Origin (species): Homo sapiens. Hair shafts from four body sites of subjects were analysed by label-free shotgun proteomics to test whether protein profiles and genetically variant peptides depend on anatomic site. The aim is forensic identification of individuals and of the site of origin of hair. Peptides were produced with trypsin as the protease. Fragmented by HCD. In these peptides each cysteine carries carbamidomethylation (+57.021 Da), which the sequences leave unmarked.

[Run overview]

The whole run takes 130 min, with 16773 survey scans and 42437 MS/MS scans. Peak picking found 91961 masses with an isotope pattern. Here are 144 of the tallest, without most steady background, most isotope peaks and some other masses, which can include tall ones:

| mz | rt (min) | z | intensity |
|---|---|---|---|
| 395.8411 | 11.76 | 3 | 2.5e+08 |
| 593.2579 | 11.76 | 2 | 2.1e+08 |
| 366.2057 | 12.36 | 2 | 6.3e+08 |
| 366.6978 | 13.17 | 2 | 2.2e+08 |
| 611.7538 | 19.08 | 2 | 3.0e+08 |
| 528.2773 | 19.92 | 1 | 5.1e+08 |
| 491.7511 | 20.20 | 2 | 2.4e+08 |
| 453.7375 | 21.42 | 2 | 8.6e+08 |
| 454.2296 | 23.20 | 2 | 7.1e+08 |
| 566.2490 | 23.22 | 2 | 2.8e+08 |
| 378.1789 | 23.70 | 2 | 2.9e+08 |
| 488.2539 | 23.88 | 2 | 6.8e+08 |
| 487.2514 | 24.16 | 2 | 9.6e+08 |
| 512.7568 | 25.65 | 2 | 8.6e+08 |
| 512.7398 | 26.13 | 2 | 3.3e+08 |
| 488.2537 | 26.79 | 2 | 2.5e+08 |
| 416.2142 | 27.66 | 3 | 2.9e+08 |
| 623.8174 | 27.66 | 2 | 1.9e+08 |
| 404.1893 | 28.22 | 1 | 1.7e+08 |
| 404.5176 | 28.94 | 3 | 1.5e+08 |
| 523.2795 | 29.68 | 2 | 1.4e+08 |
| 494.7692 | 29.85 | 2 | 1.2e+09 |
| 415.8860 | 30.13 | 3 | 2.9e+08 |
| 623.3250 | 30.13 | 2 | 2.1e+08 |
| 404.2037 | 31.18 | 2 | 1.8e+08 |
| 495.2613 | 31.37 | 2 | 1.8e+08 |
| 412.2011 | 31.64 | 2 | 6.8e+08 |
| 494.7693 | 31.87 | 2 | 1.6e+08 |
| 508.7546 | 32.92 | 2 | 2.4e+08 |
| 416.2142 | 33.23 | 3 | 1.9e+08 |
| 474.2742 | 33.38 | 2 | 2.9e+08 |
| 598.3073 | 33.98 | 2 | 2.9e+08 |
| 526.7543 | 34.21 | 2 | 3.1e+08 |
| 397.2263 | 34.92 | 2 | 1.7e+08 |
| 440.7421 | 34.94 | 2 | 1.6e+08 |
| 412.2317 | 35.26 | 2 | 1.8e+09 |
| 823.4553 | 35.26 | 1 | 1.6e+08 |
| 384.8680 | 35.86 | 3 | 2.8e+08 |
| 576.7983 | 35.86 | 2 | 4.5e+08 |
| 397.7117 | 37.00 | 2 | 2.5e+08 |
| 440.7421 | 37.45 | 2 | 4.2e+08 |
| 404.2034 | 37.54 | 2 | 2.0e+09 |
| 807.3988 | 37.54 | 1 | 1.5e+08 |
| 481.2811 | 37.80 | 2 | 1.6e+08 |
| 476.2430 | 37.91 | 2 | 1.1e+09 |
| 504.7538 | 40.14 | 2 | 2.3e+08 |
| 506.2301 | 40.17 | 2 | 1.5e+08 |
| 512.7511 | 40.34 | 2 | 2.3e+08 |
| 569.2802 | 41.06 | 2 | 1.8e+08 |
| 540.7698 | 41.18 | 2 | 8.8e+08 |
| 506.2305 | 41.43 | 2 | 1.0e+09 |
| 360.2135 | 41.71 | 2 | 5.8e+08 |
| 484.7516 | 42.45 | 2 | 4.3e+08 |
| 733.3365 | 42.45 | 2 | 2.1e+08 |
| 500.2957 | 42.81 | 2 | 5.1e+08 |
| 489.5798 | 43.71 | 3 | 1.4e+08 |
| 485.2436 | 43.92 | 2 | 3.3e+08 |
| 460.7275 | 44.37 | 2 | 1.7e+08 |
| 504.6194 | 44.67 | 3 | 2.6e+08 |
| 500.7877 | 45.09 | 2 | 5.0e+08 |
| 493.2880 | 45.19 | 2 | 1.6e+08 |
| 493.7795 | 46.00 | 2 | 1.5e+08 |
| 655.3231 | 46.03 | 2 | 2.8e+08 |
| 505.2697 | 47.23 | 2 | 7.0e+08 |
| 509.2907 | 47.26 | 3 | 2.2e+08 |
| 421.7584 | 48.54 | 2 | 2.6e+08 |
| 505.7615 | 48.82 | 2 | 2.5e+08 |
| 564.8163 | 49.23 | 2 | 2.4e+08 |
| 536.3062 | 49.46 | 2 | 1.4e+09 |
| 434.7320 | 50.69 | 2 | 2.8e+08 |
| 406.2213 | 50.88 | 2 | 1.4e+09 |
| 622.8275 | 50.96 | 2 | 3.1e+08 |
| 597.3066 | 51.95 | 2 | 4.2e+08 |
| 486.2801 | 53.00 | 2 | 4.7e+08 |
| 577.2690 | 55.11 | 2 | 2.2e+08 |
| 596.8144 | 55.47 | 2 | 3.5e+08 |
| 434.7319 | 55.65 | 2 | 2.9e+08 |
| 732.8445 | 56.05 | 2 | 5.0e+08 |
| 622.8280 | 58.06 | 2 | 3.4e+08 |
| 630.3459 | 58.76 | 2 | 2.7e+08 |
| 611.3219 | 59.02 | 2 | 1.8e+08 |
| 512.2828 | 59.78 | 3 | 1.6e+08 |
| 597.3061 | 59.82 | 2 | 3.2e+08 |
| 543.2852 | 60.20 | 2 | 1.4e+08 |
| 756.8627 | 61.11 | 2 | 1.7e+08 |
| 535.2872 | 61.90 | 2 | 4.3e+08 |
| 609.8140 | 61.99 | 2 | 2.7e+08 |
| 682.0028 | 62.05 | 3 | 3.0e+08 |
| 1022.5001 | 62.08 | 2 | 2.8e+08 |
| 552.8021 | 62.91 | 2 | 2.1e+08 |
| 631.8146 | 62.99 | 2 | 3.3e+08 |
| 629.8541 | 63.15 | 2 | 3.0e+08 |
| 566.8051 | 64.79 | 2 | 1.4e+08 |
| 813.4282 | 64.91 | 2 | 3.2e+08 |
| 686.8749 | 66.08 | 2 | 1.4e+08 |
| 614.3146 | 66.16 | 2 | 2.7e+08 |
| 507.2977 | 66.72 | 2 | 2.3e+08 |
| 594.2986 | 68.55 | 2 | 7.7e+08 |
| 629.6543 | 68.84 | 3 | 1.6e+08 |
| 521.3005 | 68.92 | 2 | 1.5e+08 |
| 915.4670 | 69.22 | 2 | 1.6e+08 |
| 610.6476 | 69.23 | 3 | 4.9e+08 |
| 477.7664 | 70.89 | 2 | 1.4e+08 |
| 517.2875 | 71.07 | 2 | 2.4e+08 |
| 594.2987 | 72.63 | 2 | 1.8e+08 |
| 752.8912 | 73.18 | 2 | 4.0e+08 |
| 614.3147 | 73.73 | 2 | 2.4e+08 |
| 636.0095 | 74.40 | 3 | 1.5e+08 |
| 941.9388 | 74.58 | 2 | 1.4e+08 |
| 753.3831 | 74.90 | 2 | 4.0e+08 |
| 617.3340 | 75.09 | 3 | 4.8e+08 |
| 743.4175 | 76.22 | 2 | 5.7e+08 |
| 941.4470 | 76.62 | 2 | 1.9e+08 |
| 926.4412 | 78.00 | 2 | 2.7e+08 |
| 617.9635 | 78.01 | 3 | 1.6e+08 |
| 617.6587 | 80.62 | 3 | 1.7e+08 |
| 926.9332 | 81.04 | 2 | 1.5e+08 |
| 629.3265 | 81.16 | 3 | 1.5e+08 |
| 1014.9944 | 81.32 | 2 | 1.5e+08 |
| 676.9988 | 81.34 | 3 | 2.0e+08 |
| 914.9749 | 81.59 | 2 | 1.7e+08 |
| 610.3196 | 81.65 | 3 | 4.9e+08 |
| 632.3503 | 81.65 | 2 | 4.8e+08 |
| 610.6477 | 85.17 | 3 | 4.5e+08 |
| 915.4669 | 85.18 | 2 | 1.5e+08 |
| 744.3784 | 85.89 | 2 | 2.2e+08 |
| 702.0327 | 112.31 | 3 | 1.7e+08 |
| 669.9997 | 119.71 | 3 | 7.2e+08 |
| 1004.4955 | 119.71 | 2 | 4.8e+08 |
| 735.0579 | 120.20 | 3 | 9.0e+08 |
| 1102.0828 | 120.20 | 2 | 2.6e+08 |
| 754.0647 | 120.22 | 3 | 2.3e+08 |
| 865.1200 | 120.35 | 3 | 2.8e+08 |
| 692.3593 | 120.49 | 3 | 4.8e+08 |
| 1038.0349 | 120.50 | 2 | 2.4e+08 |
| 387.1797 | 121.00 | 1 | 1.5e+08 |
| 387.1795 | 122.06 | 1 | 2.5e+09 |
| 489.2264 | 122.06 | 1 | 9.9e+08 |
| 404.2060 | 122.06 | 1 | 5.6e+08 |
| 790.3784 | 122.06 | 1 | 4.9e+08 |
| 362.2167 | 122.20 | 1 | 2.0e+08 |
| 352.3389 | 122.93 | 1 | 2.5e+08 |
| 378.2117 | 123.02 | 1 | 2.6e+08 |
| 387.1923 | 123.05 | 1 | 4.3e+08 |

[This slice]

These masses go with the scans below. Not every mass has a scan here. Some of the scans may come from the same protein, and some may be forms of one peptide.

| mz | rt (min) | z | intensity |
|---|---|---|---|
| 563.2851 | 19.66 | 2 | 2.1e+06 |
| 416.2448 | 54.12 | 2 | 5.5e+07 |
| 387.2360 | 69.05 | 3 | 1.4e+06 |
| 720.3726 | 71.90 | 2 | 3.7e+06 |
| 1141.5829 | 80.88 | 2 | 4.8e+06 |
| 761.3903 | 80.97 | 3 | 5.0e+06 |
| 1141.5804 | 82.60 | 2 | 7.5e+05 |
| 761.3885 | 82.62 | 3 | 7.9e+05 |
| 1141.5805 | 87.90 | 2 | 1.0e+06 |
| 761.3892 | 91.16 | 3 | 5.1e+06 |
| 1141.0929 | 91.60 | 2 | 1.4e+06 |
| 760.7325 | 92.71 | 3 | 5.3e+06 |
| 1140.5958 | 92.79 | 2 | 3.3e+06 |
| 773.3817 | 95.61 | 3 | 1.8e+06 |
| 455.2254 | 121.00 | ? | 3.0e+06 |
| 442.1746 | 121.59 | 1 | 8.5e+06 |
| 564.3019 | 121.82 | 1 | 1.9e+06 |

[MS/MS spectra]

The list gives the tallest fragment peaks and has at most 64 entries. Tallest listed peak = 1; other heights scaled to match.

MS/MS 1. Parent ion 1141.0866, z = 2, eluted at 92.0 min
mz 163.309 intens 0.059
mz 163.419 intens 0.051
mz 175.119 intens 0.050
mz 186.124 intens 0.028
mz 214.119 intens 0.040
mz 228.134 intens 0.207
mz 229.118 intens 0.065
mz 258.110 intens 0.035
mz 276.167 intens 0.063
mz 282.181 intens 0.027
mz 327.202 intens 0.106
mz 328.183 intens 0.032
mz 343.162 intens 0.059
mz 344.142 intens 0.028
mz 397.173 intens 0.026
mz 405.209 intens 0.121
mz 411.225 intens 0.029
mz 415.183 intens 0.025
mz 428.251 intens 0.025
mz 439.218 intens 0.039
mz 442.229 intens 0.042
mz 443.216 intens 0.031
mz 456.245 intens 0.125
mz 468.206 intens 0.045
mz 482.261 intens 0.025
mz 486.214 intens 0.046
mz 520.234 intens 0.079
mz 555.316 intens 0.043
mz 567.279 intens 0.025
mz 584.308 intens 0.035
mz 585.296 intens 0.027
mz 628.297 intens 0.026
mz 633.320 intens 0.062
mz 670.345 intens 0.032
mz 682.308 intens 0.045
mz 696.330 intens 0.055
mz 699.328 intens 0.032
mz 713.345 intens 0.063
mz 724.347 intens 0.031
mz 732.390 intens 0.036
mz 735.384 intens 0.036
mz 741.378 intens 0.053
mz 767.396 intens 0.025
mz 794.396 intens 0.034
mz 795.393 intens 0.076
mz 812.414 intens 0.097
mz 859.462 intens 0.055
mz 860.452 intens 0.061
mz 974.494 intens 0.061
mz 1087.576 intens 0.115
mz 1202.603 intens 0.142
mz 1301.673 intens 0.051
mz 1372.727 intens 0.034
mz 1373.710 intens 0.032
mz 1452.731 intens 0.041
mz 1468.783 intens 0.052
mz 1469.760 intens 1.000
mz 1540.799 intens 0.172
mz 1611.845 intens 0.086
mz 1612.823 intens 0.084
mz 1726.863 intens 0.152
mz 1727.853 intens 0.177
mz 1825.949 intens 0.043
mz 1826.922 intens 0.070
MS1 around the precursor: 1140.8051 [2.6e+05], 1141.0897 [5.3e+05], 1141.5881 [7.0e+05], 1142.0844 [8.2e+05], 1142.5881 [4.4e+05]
What each peak is:
mz,ion
175.119,y1
186.124,int NV-CO
214.119,int NV
228.134,b2
229.118,int VE
258.110,int DAA
276.167,y2
327.202,b3
343.162,int NVE
405.209,y3
415.183,int EVDA
428.251,a4
439.218,b4-NH3
442.229,int NVEV
443.216,int VEVD
456.245,b4
520.234,y4
555.316,b5
633.320,y5
670.345,b6
724.347,b7-NH3
732.390,y6
735.384,y13 2+
741.378,b7
794.396,b8-H2O
795.393,b8-NH3
812.414,b8
860.452,y7
974.494,y8
1087.576,y9
1202.603,y10
1301.673,y11
1372.727,y12
1452.731,y13-NH3
1469.760,y13
1540.799,y14
1611.845,y15
1726.863,y16
1727.853,y16 13C
1825.949,y17
Likeliest peptide: LNVEVDAAPAVDLNQVLN(+0.98)ETR - 0.99
Protein: Keratin, type I cuticular Ha3-II (KRT33B, Q14525) (or a close relative)

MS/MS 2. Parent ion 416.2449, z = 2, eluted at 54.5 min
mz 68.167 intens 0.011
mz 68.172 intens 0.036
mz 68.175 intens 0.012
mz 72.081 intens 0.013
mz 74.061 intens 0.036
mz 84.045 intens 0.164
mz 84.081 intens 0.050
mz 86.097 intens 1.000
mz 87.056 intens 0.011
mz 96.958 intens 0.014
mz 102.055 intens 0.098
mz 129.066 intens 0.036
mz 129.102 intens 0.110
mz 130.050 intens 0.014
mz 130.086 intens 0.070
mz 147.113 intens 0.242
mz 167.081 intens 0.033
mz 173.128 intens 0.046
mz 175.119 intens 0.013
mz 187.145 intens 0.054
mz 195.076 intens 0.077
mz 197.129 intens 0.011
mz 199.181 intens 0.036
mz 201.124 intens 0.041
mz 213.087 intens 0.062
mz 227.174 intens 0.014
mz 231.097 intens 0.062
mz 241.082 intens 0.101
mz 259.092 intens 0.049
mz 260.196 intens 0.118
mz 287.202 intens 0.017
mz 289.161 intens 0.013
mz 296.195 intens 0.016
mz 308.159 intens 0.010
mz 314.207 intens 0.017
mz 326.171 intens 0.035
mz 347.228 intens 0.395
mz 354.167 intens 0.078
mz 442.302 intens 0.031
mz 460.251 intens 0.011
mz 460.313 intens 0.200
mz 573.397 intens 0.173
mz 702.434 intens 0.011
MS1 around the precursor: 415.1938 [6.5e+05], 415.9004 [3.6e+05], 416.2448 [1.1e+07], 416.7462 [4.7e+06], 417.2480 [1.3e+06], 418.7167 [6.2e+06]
What each peak is:
mz,ion
84.045,Imm-E-H2O
84.081,Imm-K-NH3
86.097,Imm-L/I
102.055,a1
129.102,y1-H2O
130.086,y1-NH3
147.113,y1
173.128,int IS-CO
199.181,int II-CO
201.124,int IS
227.174,int II
231.097,a2
241.082,b2-H2O
259.092,b2
260.196,y2
287.202,y5 2+
296.195,int IIS-H2O
314.207,int IIS
347.228,y3
354.167,b3-H2O
442.302,y4-H2O
460.313,y4
573.397,y5
702.434,y6
Likeliest peptide: EEIISLK - 0.50; or EELLSLK - 0.50
Leucine and isoleucine cannot be told apart here.
Protein: Keratin, type I cuticular Ha3-II (KRT33B, Q14525) (or a close relative)

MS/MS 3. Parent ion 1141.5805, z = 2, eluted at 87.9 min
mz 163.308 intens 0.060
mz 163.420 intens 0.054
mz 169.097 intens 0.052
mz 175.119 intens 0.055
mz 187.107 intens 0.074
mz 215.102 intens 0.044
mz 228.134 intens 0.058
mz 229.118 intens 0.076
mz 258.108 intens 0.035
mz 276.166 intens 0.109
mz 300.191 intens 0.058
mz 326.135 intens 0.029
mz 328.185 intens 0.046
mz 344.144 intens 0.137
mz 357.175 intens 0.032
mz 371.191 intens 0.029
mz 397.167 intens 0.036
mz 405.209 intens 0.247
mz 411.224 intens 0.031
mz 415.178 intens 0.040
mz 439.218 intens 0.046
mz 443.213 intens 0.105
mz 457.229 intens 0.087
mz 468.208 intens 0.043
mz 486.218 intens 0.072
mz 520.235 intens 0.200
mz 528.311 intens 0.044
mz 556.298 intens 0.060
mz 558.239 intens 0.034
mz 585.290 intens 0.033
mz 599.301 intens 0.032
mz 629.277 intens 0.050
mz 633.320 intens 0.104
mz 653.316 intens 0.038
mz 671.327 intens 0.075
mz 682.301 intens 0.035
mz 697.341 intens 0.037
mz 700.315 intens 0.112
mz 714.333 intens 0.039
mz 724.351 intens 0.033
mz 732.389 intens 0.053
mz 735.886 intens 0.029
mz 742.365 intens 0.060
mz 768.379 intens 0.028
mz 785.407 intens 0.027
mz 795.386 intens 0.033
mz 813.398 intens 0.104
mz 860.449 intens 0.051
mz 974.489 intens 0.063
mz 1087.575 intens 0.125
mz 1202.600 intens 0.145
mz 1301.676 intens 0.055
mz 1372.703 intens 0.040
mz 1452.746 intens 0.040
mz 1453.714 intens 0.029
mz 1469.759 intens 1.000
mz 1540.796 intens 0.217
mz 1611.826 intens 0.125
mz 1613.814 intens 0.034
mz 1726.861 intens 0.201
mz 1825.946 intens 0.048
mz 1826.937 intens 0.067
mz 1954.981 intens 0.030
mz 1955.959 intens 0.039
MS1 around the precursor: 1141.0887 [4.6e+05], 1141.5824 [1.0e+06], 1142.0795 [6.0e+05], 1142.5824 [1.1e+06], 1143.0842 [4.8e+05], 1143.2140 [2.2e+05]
Against scan 1, this peptide measures about 0.99 Da heavier. The peaks in common include scan 1's y9, y10, y11, y12, y13, y14, y15 and y16. Shifted by that mass: that scan's b2 to 229.118, b3 to 328.185, b4 to 457.229, b5 to 556.298, b6 to 671.327.
What each peak is:
mz,ion
169.097,int AP
175.119,y1
187.107,int N(+0.98)V-CO
215.102,int N(+0.98)V
228.134,int LN
229.118,b2
258.108,int DAA
276.166,y2
300.191,a3
326.135,int N(+0.98)VE-H2O
328.185,b3
344.144,int N(+0.98)VE
357.175,int VDAA
405.209,y3
439.218,b4-H2O
443.213,int N(+0.98)VEV
457.229,b4
520.235,y4
556.298,b5
633.320,y5
653.316,b6-H2O
671.327,b6
724.351,b7-H2O
732.389,y6
742.365,b7
785.407,a8
795.386,b8-H2O
813.398,b8
860.449,y7
974.489,y8
1087.575,y9
1202.600,y10
1301.676,y11
1372.703,y12
1469.759,y13
1540.796,y14
1611.826,y15
1726.861,y16
1954.981,y18
Likeliest peptide: LN(+0.98)VEVDAAPAVDLNQVLN(+0.98)ETR - 0.95
Protein: Keratin, type I cuticular Ha3-II (KRT33B, Q14525) (or a close relative)

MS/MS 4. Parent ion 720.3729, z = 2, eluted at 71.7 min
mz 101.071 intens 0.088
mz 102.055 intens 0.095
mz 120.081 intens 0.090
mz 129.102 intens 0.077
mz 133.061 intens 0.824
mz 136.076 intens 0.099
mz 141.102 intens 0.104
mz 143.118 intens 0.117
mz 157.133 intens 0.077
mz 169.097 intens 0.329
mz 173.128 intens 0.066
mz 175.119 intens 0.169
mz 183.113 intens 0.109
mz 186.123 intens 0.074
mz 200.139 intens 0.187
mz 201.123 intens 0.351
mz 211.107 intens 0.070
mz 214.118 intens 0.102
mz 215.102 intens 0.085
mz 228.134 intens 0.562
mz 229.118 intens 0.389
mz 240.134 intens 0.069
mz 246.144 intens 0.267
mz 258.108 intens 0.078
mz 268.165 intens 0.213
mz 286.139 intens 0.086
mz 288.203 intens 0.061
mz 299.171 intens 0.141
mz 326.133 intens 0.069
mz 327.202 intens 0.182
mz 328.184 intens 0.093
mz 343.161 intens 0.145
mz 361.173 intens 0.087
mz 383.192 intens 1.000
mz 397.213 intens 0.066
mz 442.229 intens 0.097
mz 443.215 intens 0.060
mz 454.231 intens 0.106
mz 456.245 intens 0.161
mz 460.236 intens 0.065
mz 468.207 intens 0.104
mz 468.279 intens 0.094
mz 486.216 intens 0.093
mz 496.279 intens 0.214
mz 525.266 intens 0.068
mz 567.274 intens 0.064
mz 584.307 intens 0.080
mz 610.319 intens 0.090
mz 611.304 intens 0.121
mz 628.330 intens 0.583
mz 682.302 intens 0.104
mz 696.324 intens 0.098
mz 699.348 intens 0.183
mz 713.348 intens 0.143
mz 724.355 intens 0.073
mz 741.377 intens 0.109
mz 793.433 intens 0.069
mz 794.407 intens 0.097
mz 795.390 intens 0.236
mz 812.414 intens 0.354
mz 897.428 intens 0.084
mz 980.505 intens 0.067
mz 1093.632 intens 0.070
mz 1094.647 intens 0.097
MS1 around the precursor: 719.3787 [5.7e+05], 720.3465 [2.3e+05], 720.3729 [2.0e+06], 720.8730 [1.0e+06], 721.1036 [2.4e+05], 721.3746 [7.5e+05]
Relative to scan 1, this peptide measures about 841.43 Da lighter. Recurring here: that scan's b2, b3, b4, b7 and b8. Shifted by that mass: scan 1's y8 to 133.061 (y1 here), y9 to 246.144 (y2 here), y10 to 361.173 (y3 here), y11 to 460.236 (y4 here), y13 to 628.330 (y6 here).
What each peak is:
mz,ion
102.055,Imm-E
133.061,y1
141.102,int AP-CO
169.097,int AP
186.123,int NV-CO
200.139,a2
211.107,b2-NH3
214.118,int NV
215.102,int VD
228.134,b2
229.118,y2-NH3
240.134,int AAP
246.144,y2
258.108,int DAA
268.165,int PAV
286.139,int VDA
327.202,b3
328.184,int VEV
343.161,y3-H2O
361.173,y3
383.192,int PAVD
442.229,y4-H2O
443.215,y4-NH3
456.245,b4
460.236,y4
496.279,int PAVDL
610.319,y6-H2O
611.304,y6-NH3
628.330,y6
724.355,b7-NH3
741.377,b7
794.407,b8-H2O
795.390,b8-NH3
812.414,b8
980.505,b10
Likeliest peptide: LNVEVDAAPAVDLN - 0.99
Protein: Keratin, type I cuticular Ha3-II (KRT33B, Q14525) (or a close relative)

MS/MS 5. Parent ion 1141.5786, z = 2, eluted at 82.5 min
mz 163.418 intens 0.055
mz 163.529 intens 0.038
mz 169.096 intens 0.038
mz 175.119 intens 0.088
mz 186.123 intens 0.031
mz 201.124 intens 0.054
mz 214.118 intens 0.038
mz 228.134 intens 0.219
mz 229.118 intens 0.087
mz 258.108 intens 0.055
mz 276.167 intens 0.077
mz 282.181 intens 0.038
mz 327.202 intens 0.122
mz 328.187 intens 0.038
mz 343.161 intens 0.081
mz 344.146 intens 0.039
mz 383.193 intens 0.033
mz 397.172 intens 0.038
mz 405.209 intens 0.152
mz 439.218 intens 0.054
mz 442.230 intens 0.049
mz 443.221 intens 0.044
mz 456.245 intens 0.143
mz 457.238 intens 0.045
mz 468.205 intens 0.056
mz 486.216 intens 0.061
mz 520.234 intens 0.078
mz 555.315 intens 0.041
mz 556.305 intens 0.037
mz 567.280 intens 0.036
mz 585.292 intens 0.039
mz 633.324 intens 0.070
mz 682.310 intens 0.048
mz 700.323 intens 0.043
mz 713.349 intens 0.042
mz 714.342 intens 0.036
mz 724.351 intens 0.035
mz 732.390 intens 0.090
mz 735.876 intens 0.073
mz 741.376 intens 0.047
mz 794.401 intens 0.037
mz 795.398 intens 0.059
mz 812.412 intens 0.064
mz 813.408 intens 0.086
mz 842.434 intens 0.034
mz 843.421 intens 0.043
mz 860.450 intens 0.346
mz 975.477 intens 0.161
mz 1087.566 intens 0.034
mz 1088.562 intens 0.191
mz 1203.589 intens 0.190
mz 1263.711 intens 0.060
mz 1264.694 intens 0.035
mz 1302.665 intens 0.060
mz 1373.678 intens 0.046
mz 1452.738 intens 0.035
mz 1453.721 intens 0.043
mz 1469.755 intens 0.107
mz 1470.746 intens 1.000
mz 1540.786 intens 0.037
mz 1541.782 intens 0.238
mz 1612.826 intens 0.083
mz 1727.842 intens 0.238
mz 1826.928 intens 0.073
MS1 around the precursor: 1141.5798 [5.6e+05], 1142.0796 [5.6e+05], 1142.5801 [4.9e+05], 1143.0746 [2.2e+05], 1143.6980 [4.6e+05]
Same precursor as scan 3, but 5 min earlier. A modification may sit on another residue here, which would move the fragments between the two sites. Recurring here: that scan's y1, y2, y3, y4, y5, y6 and y7.
What each peak is:
mz,ion
169.096,int AP
175.119,y1
186.123,int NV-CO
201.124,int VE-CO
214.118,int NV
228.134,b2
229.118,int VE
258.108,int DAA
276.167,y2
327.202,b3
328.187,int VEV
343.161,int NVE
344.146,int EVD
383.193,int PAVD
405.209,y3
439.218,b4-NH3
442.230,int NVEV
456.245,b4
520.234,y4
555.315,b5
633.324,y5
724.351,b7-NH3
732.390,y6
735.876,y13 2+
741.376,b7
794.401,b8-H2O
795.398,b8-NH3
812.412,b8
842.434,y7-H2O
843.421,y7-NH3
860.450,y7
975.477,y8
1088.562,y9
1203.589,y10
1302.665,y11
1373.678,y12
1452.738,y13-H2O
1453.721,y13-NH3
1470.746,y13
1541.782,y14
1612.826,y15
1727.842,y16
1826.928,y17
Likeliest peptide: LNVEVDAAPAVDLN(+0.98)QVLN(+0.98)ETR - 0.99
Protein: Keratin, type I cuticular Ha3-II (KRT33B, Q14525) (or a close relative)

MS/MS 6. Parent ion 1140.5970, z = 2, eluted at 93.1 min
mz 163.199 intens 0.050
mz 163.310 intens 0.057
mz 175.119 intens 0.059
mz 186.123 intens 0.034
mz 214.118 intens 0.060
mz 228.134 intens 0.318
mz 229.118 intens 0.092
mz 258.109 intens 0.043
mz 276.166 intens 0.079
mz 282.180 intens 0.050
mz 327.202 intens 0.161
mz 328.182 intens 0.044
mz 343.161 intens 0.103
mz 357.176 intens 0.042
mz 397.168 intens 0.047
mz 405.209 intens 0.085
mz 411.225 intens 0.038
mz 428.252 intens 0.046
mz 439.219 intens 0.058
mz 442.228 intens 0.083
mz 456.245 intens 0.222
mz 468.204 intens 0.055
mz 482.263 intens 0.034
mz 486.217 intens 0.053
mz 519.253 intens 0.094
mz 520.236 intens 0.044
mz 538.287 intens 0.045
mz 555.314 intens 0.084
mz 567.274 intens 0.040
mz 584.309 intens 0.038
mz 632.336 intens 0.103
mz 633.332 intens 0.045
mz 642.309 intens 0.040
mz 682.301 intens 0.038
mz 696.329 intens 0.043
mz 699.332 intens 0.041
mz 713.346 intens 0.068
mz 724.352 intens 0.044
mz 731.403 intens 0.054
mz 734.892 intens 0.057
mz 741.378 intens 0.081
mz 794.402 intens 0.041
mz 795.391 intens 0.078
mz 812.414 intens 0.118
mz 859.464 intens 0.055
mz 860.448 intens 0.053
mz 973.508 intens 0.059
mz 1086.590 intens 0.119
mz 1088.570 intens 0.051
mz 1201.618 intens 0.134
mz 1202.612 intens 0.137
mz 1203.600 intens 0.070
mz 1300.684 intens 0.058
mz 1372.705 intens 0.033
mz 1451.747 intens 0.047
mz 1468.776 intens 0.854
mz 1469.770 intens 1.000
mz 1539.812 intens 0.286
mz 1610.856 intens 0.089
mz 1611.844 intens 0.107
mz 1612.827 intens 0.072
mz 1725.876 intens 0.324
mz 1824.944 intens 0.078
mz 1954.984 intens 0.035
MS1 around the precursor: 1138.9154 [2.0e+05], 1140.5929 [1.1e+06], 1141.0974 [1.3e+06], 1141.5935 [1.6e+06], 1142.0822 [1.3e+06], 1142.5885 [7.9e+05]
Against scan 1, the neutral mass is about 0.98 Da lighter. Shared peaks include that scan's b3, b4, b5, b7, b8, y1, y2 and y3. Shifted by that mass: scan 1's y4 to 519.253, y5 to 632.336, y6 to 731.403, y7 to 859.464, y8 to 973.508.
What each peak is:
mz,ion
175.119,y1
186.123,int NV-CO
214.118,int NV
228.134,b2
229.118,int VE
258.109,int DAA
276.166,y2
327.202,b3
343.161,int NVE
357.176,int LNE
405.209,y3
428.252,a4
439.219,b4-NH3
442.228,int NVEV
456.245,b4
519.253,y4
538.287,b5-NH3
555.314,b5
632.336,y5
724.352,b7-NH3
731.403,y6
734.892,y13 2+
741.378,b7
794.402,b8-H2O
795.391,b8-NH3
812.414,b8
859.464,y7
973.508,y8
1086.590,y9
1201.618,y10
1202.612,y10 13C
1300.684,y11
1451.747,y13-NH3
1468.776,y13
1469.770,y13 13C
1539.812,y14
1610.856,y15
1725.876,y16
1824.944,y17
Likeliest peptide: LNVEVDAAPAVDLNQVLNETR - 0.99
Protein: Keratin, type I cuticular Ha3-II (KRT33B, Q14525) (or a close relative)

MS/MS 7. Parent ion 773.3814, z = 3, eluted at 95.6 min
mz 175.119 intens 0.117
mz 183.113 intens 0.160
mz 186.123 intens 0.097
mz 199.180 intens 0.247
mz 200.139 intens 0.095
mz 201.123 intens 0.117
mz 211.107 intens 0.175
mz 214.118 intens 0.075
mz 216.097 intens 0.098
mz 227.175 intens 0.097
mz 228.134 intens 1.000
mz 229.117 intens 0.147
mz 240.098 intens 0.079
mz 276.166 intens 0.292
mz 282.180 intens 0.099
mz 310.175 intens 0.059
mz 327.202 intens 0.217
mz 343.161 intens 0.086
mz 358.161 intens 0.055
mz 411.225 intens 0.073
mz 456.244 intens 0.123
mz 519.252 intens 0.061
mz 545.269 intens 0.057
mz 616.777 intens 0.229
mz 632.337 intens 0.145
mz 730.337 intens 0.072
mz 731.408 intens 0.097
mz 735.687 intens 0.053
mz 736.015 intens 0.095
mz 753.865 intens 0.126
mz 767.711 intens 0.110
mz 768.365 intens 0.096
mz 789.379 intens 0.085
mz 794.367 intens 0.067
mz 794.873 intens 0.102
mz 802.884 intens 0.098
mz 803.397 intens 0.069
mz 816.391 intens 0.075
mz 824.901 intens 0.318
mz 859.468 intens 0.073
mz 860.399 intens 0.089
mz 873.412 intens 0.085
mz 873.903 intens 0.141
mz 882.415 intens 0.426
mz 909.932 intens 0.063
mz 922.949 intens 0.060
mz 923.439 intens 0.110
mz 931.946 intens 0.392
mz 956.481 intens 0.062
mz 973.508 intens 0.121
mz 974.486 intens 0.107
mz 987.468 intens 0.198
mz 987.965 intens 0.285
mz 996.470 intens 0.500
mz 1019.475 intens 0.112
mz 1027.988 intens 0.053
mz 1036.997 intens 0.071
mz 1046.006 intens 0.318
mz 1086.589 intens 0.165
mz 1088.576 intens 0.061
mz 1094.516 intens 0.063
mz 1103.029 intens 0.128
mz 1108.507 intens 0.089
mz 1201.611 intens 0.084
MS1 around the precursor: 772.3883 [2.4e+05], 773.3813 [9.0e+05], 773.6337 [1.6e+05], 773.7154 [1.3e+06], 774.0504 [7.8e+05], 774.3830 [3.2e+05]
What each peak is: nothing assigned
Likeliest peptide: not identified

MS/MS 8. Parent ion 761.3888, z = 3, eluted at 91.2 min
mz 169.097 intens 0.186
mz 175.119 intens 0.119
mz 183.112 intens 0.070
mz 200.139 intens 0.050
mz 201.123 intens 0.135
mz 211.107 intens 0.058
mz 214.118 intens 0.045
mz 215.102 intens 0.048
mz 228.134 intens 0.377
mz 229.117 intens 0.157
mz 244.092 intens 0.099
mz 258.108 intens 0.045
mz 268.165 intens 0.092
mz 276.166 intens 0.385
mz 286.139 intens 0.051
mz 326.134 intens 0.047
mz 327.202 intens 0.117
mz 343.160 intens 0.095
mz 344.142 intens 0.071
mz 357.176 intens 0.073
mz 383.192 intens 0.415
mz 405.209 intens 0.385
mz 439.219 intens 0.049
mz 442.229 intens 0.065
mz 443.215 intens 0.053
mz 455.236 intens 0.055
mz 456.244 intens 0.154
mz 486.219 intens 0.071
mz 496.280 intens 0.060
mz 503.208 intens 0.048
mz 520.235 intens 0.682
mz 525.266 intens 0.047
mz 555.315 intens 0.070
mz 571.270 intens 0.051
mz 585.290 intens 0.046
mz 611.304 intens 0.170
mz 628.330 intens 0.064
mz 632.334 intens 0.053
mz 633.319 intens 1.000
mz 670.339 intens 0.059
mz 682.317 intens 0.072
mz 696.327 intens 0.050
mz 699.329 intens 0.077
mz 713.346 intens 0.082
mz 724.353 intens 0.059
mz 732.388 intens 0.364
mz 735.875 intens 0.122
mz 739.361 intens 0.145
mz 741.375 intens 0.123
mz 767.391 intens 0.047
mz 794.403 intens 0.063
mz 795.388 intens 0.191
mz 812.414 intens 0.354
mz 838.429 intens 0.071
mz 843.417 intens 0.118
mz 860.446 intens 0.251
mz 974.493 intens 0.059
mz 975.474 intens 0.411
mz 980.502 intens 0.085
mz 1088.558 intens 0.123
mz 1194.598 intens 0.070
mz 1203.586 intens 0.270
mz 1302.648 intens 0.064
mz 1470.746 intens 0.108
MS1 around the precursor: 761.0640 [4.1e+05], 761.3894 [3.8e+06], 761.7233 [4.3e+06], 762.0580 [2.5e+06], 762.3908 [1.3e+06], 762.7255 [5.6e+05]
Same neutral mass as scan 3, in a different charge state, but 3 min later. A modification may sit on another residue here, which would move the fragments between the two sites. Recurring here: scan 3's y1, y2, y3, y4, y5, y6 and y7.
What each peak is:
mz,ion
169.097,int AP
175.119,y1
200.139,a2
201.123,int VE-CO
211.107,b2-NH3
214.118,int NV
215.102,int VD
228.134,b2
229.117,int VE
244.092,int N(+0.98)Q
258.108,int DAA
268.165,int PAV
276.166,y2
286.139,int VDA
326.134,int EVD-H2O
327.202,b3
343.160,int NVE
344.142,int EVD
357.176,int LN(+0.98)Q
383.192,int PAVD
405.209,y3
439.219,b4-NH3
442.229,int NVEV
443.215,int VEVD
456.244,b4
503.208,y4-NH3
520.235,y4
555.315,b5
611.304,int PAVDLN(+0.98)
633.319,y5
670.339,b6
724.353,b7-NH3
732.388,y6
735.875,y13 2+
741.375,b7
794.403,b8-H2O
795.388,b8-NH3
812.414,b8
843.417,y7-NH3
860.446,y7
975.474,y8
980.502,b10
1088.558,y9
1194.598,b12
1203.586,y10
1302.648,y11
1470.746,y13
Likeliest peptide: LNVEVDAAPAVDLN(+0.98)QVLN(+0.98)ETR - 0.99
Protein: Keratin, type I cuticular Ha3-II (KRT33B, Q14525) (or a close relative)

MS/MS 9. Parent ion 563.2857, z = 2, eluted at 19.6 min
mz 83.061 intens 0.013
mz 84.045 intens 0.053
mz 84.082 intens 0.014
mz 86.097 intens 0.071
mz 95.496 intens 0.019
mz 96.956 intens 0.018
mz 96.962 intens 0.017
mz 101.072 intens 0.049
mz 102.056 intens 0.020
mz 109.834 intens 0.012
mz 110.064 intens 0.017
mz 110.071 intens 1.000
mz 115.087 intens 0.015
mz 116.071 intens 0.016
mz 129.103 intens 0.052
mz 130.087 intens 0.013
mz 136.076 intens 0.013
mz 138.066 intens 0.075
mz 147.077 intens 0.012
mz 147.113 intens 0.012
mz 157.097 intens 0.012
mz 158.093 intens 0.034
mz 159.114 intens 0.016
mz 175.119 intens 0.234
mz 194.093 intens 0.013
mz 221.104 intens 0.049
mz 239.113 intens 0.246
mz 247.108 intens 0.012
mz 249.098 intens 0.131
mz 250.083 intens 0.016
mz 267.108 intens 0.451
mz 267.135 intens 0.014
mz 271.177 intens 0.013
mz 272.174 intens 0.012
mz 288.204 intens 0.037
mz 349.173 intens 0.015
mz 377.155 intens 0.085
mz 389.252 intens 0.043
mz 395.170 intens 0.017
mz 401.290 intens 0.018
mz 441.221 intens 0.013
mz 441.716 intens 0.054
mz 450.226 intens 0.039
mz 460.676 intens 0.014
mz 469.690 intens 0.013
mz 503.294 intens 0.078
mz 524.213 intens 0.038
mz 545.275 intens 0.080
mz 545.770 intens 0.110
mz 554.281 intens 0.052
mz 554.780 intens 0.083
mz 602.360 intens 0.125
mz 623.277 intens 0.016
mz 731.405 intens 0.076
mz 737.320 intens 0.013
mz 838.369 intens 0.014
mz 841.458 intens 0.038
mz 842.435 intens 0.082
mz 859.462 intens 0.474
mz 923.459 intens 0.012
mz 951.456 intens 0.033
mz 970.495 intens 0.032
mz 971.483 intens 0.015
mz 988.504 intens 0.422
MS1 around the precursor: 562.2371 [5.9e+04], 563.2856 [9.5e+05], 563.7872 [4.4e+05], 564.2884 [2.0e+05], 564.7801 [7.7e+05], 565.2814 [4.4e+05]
What each peak is:
mz,ion
84.045,Imm-E-H2O
86.097,Imm-L/I
101.072,Imm-Q
102.056,Imm-E
110.071,Imm-H
158.093,y1-NH3
175.119,y1
239.113,a2
249.098,b2-H2O
267.108,b2
271.177,y2-NH3
288.204,y2
377.155,b3-H2O
389.252,y3
395.170,b3
503.294,y4
524.213,b4
554.281,precursor-H2O 2+
554.780,precursor-NH3 2+
602.360,y5
623.277,b5
731.405,y6
737.320,b6
838.369,b7
841.458,y7-H2O
842.435,y7-NH3
859.462,y7
923.459,a8
951.456,b8
970.495,y8-H2O
971.483,y8-NH3
988.504,y8
Likeliest peptide: HEQEVNTLR - 0.99
Protein: Keratin, type I cuticular Ha3-II (KRT33B, Q14525) (or a close relative)

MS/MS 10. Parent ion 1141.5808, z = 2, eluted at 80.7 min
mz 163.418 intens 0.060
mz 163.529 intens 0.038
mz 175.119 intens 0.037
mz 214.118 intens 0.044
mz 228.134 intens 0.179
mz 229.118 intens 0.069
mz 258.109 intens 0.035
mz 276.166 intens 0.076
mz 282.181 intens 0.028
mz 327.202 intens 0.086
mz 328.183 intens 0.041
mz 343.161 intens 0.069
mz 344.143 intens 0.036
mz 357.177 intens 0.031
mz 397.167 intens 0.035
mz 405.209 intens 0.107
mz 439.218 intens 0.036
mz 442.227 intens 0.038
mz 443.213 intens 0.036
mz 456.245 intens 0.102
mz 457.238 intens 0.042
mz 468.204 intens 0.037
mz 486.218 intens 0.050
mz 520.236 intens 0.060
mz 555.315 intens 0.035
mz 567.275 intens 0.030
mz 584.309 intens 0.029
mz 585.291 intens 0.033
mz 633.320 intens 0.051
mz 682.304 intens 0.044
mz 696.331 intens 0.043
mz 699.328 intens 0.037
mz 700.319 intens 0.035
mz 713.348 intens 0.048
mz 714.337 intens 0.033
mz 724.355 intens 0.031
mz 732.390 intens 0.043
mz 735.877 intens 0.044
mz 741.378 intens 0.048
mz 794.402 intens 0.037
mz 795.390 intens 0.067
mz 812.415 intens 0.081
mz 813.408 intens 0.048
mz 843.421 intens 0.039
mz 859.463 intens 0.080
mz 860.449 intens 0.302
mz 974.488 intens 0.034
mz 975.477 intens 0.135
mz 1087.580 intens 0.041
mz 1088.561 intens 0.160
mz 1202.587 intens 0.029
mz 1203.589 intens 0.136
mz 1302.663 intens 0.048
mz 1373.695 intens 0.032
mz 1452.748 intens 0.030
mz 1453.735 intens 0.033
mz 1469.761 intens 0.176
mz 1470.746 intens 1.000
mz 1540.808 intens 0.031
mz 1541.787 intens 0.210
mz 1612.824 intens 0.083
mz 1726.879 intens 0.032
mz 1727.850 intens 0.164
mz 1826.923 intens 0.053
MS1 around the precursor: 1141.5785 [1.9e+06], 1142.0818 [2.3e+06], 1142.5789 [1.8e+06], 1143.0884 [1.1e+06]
Same precursor as scan 3, but 7 min earlier. A modification may sit on another residue here, which would move the fragments between the two sites. Shared peaks include scan 3's y1, y2, y3, y4, y5, y6 and y7.
What each peak is:
mz,ion
175.119,y1
214.118,int NV
228.134,b2
229.118,int VE
258.109,int DAA
276.166,y2
327.202,b3
343.161,int NVE
357.177,int LN(+0.98)Q
405.209,y3
439.218,b4-NH3
442.227,int NVEV
443.213,int VEVD
456.245,b4
520.236,y4
555.315,b5
633.320,y5
724.355,b7-NH3
732.390,y6
735.877,y13 2+
741.378,b7
794.402,b8-H2O
795.390,b8-NH3
812.415,b8
843.421,y7-NH3
860.449,y7
975.477,y8
1088.561,y9
1203.589,y10
1302.663,y11
1373.695,y12
1452.748,y13-H2O
1453.735,y13-NH3
1470.746,y13
1541.787,y14
1612.824,y15
1727.850,y16
1826.923,y17
Likeliest peptide: LNVEVDAAPAVDLN(+0.98)QVLN(+0.98)ETR - 0.99
Protein: Keratin, type I cuticular Ha3-II (KRT33B, Q14525) (or a close relative)

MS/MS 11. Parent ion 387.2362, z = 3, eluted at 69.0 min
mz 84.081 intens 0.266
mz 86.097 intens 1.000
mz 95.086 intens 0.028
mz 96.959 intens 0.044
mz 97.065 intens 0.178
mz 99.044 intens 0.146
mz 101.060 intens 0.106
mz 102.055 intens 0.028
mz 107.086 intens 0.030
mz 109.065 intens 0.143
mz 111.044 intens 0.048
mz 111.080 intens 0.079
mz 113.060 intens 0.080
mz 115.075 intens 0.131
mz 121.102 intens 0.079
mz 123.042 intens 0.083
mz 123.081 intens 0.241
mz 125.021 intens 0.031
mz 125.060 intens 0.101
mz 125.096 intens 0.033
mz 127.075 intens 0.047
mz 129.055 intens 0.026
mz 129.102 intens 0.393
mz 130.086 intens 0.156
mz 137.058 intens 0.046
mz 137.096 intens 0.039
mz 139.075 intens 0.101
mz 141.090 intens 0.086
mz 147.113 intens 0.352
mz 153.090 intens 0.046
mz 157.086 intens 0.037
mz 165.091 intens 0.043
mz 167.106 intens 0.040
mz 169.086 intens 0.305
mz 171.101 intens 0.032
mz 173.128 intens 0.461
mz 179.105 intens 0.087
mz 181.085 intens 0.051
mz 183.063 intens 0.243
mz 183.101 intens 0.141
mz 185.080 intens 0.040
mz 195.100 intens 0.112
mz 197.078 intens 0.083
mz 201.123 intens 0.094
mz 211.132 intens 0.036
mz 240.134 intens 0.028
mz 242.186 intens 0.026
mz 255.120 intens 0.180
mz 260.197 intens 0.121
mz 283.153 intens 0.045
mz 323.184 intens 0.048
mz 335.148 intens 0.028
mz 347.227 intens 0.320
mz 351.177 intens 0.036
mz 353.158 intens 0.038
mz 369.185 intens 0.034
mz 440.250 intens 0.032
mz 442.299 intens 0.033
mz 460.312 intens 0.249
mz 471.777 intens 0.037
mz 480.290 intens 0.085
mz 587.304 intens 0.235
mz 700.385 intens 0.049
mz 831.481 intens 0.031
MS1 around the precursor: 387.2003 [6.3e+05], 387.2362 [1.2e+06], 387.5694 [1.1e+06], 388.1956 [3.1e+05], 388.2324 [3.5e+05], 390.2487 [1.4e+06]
What each peak is:
mz,ion
84.081,Imm-K-NH3
86.097,Imm-L/I
102.055,Imm-E
129.102,y1-H2O
130.086,y1-NH3
147.113,y1
173.128,a2
201.123,b2
242.186,y2-H2O
260.197,y2
347.227,y3
440.250,b4-H2O
442.299,y4-H2O
460.312,y4
471.777,y8-NH3 2+
480.290,y8 2+
587.304,b5
700.385,b6
831.481,y7
Likeliest peptide: SLKEELLSLK - 0.99
Protein: Keratin, type I cuticular Ha3-II (KRT33B, Q14525) (or a close relative)

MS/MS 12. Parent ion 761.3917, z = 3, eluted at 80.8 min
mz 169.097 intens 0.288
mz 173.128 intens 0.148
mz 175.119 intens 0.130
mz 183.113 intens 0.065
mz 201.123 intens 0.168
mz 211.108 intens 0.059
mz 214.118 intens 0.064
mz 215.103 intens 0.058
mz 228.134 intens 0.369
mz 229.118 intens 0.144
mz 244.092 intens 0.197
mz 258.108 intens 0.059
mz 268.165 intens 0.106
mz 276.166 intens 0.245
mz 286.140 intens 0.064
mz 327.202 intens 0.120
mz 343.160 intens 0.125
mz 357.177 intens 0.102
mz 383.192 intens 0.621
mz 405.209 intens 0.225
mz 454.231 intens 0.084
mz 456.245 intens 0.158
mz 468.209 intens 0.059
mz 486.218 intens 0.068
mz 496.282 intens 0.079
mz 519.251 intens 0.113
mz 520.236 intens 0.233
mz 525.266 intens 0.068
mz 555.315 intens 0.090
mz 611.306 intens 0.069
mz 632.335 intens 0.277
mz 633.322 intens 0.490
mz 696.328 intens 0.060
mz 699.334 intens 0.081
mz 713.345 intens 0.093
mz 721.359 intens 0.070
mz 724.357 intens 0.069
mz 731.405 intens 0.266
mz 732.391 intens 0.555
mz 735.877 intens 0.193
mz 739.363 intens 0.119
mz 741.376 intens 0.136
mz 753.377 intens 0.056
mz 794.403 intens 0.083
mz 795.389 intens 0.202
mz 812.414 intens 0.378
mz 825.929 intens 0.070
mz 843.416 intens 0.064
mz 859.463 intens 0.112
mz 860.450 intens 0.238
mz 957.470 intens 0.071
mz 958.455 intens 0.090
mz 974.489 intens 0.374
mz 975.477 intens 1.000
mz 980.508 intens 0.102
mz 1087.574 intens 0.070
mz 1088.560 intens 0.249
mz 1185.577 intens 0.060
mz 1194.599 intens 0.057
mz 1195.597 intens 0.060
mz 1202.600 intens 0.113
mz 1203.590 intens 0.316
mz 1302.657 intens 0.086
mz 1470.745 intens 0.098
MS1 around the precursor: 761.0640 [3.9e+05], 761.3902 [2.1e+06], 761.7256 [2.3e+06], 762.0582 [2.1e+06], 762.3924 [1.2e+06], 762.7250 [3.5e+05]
The same neutral mass as scan 10, in a different charge state and at about the same time. Recurring here: that scan's y6, y7, y8, y9, y10, y11, y13 and y13 2+.
What each peak is:
mz,ion
169.097,int AP
175.119,y1
201.123,int VE-CO
211.108,b2-NH3
214.118,int NV
215.103,int VD
228.134,b2
229.118,int VE
244.092,int N(+0.98)Q
258.108,int DAA
268.165,int PAV
276.166,y2
286.140,int VDA
327.202,b3
343.160,int NVE
357.177,int LN(+0.98)Q
383.192,int PAVD
405.209,y3
456.245,b4
520.236,y4
555.315,b5
611.306,int PAVDLN(+0.98)
633.322,y5
724.357,b7-NH3
732.391,y6
735.877,y13 2+
741.376,b7
794.403,b8-H2O
795.389,b8-NH3
812.414,b8
843.416,y7-NH3
860.450,y7
957.470,y8-H2O
958.455,y8-NH3
975.477,y8
980.508,b10
1088.560,y9
1185.577,y10-H2O
1194.599,b12
1195.597,b12 13C
1203.590,y10
1302.657,y11
1470.745,y13
Likeliest peptide: LNVEVDAAPAVDLN(+0.98)QVLN(+0.98)ETR - 0.98
Protein: Keratin, type I cuticular Ha3-II (KRT33B, Q14525) (or a close relative)

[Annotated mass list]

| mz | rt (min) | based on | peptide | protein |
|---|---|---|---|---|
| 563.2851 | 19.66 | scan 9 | HEQEVNTLR | KRT33B (or a close relative) |
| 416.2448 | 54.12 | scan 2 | EEIISLK (I or L uncertain) | KRT33B (or a close relative) |
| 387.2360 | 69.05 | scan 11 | SLKEELLSLK | KRT33B (or a close relative) |
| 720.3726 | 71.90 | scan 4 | LNVEVDAAPAVDLN | KRT33B (or a close relative) |
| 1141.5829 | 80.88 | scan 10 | LNVEVDAAPAVDLN(+0.98)QVLN(+0.98)ETR | KRT33B (or a close relative) |
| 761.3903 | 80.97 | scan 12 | LNVEVDAAPAVDLN(+0.98)QVLN(+0.98)ETR | KRT33B (or a close relative) |
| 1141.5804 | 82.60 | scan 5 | LNVEVDAAPAVDLN(+0.98)QVLN(+0.98)ETR | KRT33B (or a close relative) |
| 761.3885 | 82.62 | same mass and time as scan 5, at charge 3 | LNVEVDAAPAVDLN(+0.98)QVLN(+0.98)ETR | KRT33B (or a close relative) |
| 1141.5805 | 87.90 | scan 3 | LN(+0.98)VEVDAAPAVDLNQVLN(+0.98)ETR | KRT33B (or a close relative) |
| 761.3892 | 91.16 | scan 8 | LNVEVDAAPAVDLN(+0.98)QVLN(+0.98)ETR | KRT33B (or a close relative) |
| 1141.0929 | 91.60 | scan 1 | LNVEVDAAPAVDLNQVLN(+0.98)ETR | KRT33B (or a close relative) |
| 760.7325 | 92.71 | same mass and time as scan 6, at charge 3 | LNVEVDAAPAVDLNQVLNETR | KRT33B (or a close relative) |
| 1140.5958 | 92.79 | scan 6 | LNVEVDAAPAVDLNQVLNETR | KRT33B (or a close relative) |
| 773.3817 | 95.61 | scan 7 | not assigned | - |
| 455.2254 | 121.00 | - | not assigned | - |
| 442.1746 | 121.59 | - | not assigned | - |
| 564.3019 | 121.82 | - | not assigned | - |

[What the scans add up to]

- Scans 1, 2, 3, 4, 5, 6, 8, 9, 10, 11 and 12: 5 peptides of Keratin, type I cuticular Ha3-II (KRT33B, Q14525). These scans cover residues 182-191, 194-202 and 209-229 of its 404 residues. 2 of the peptides could also come from a close relative.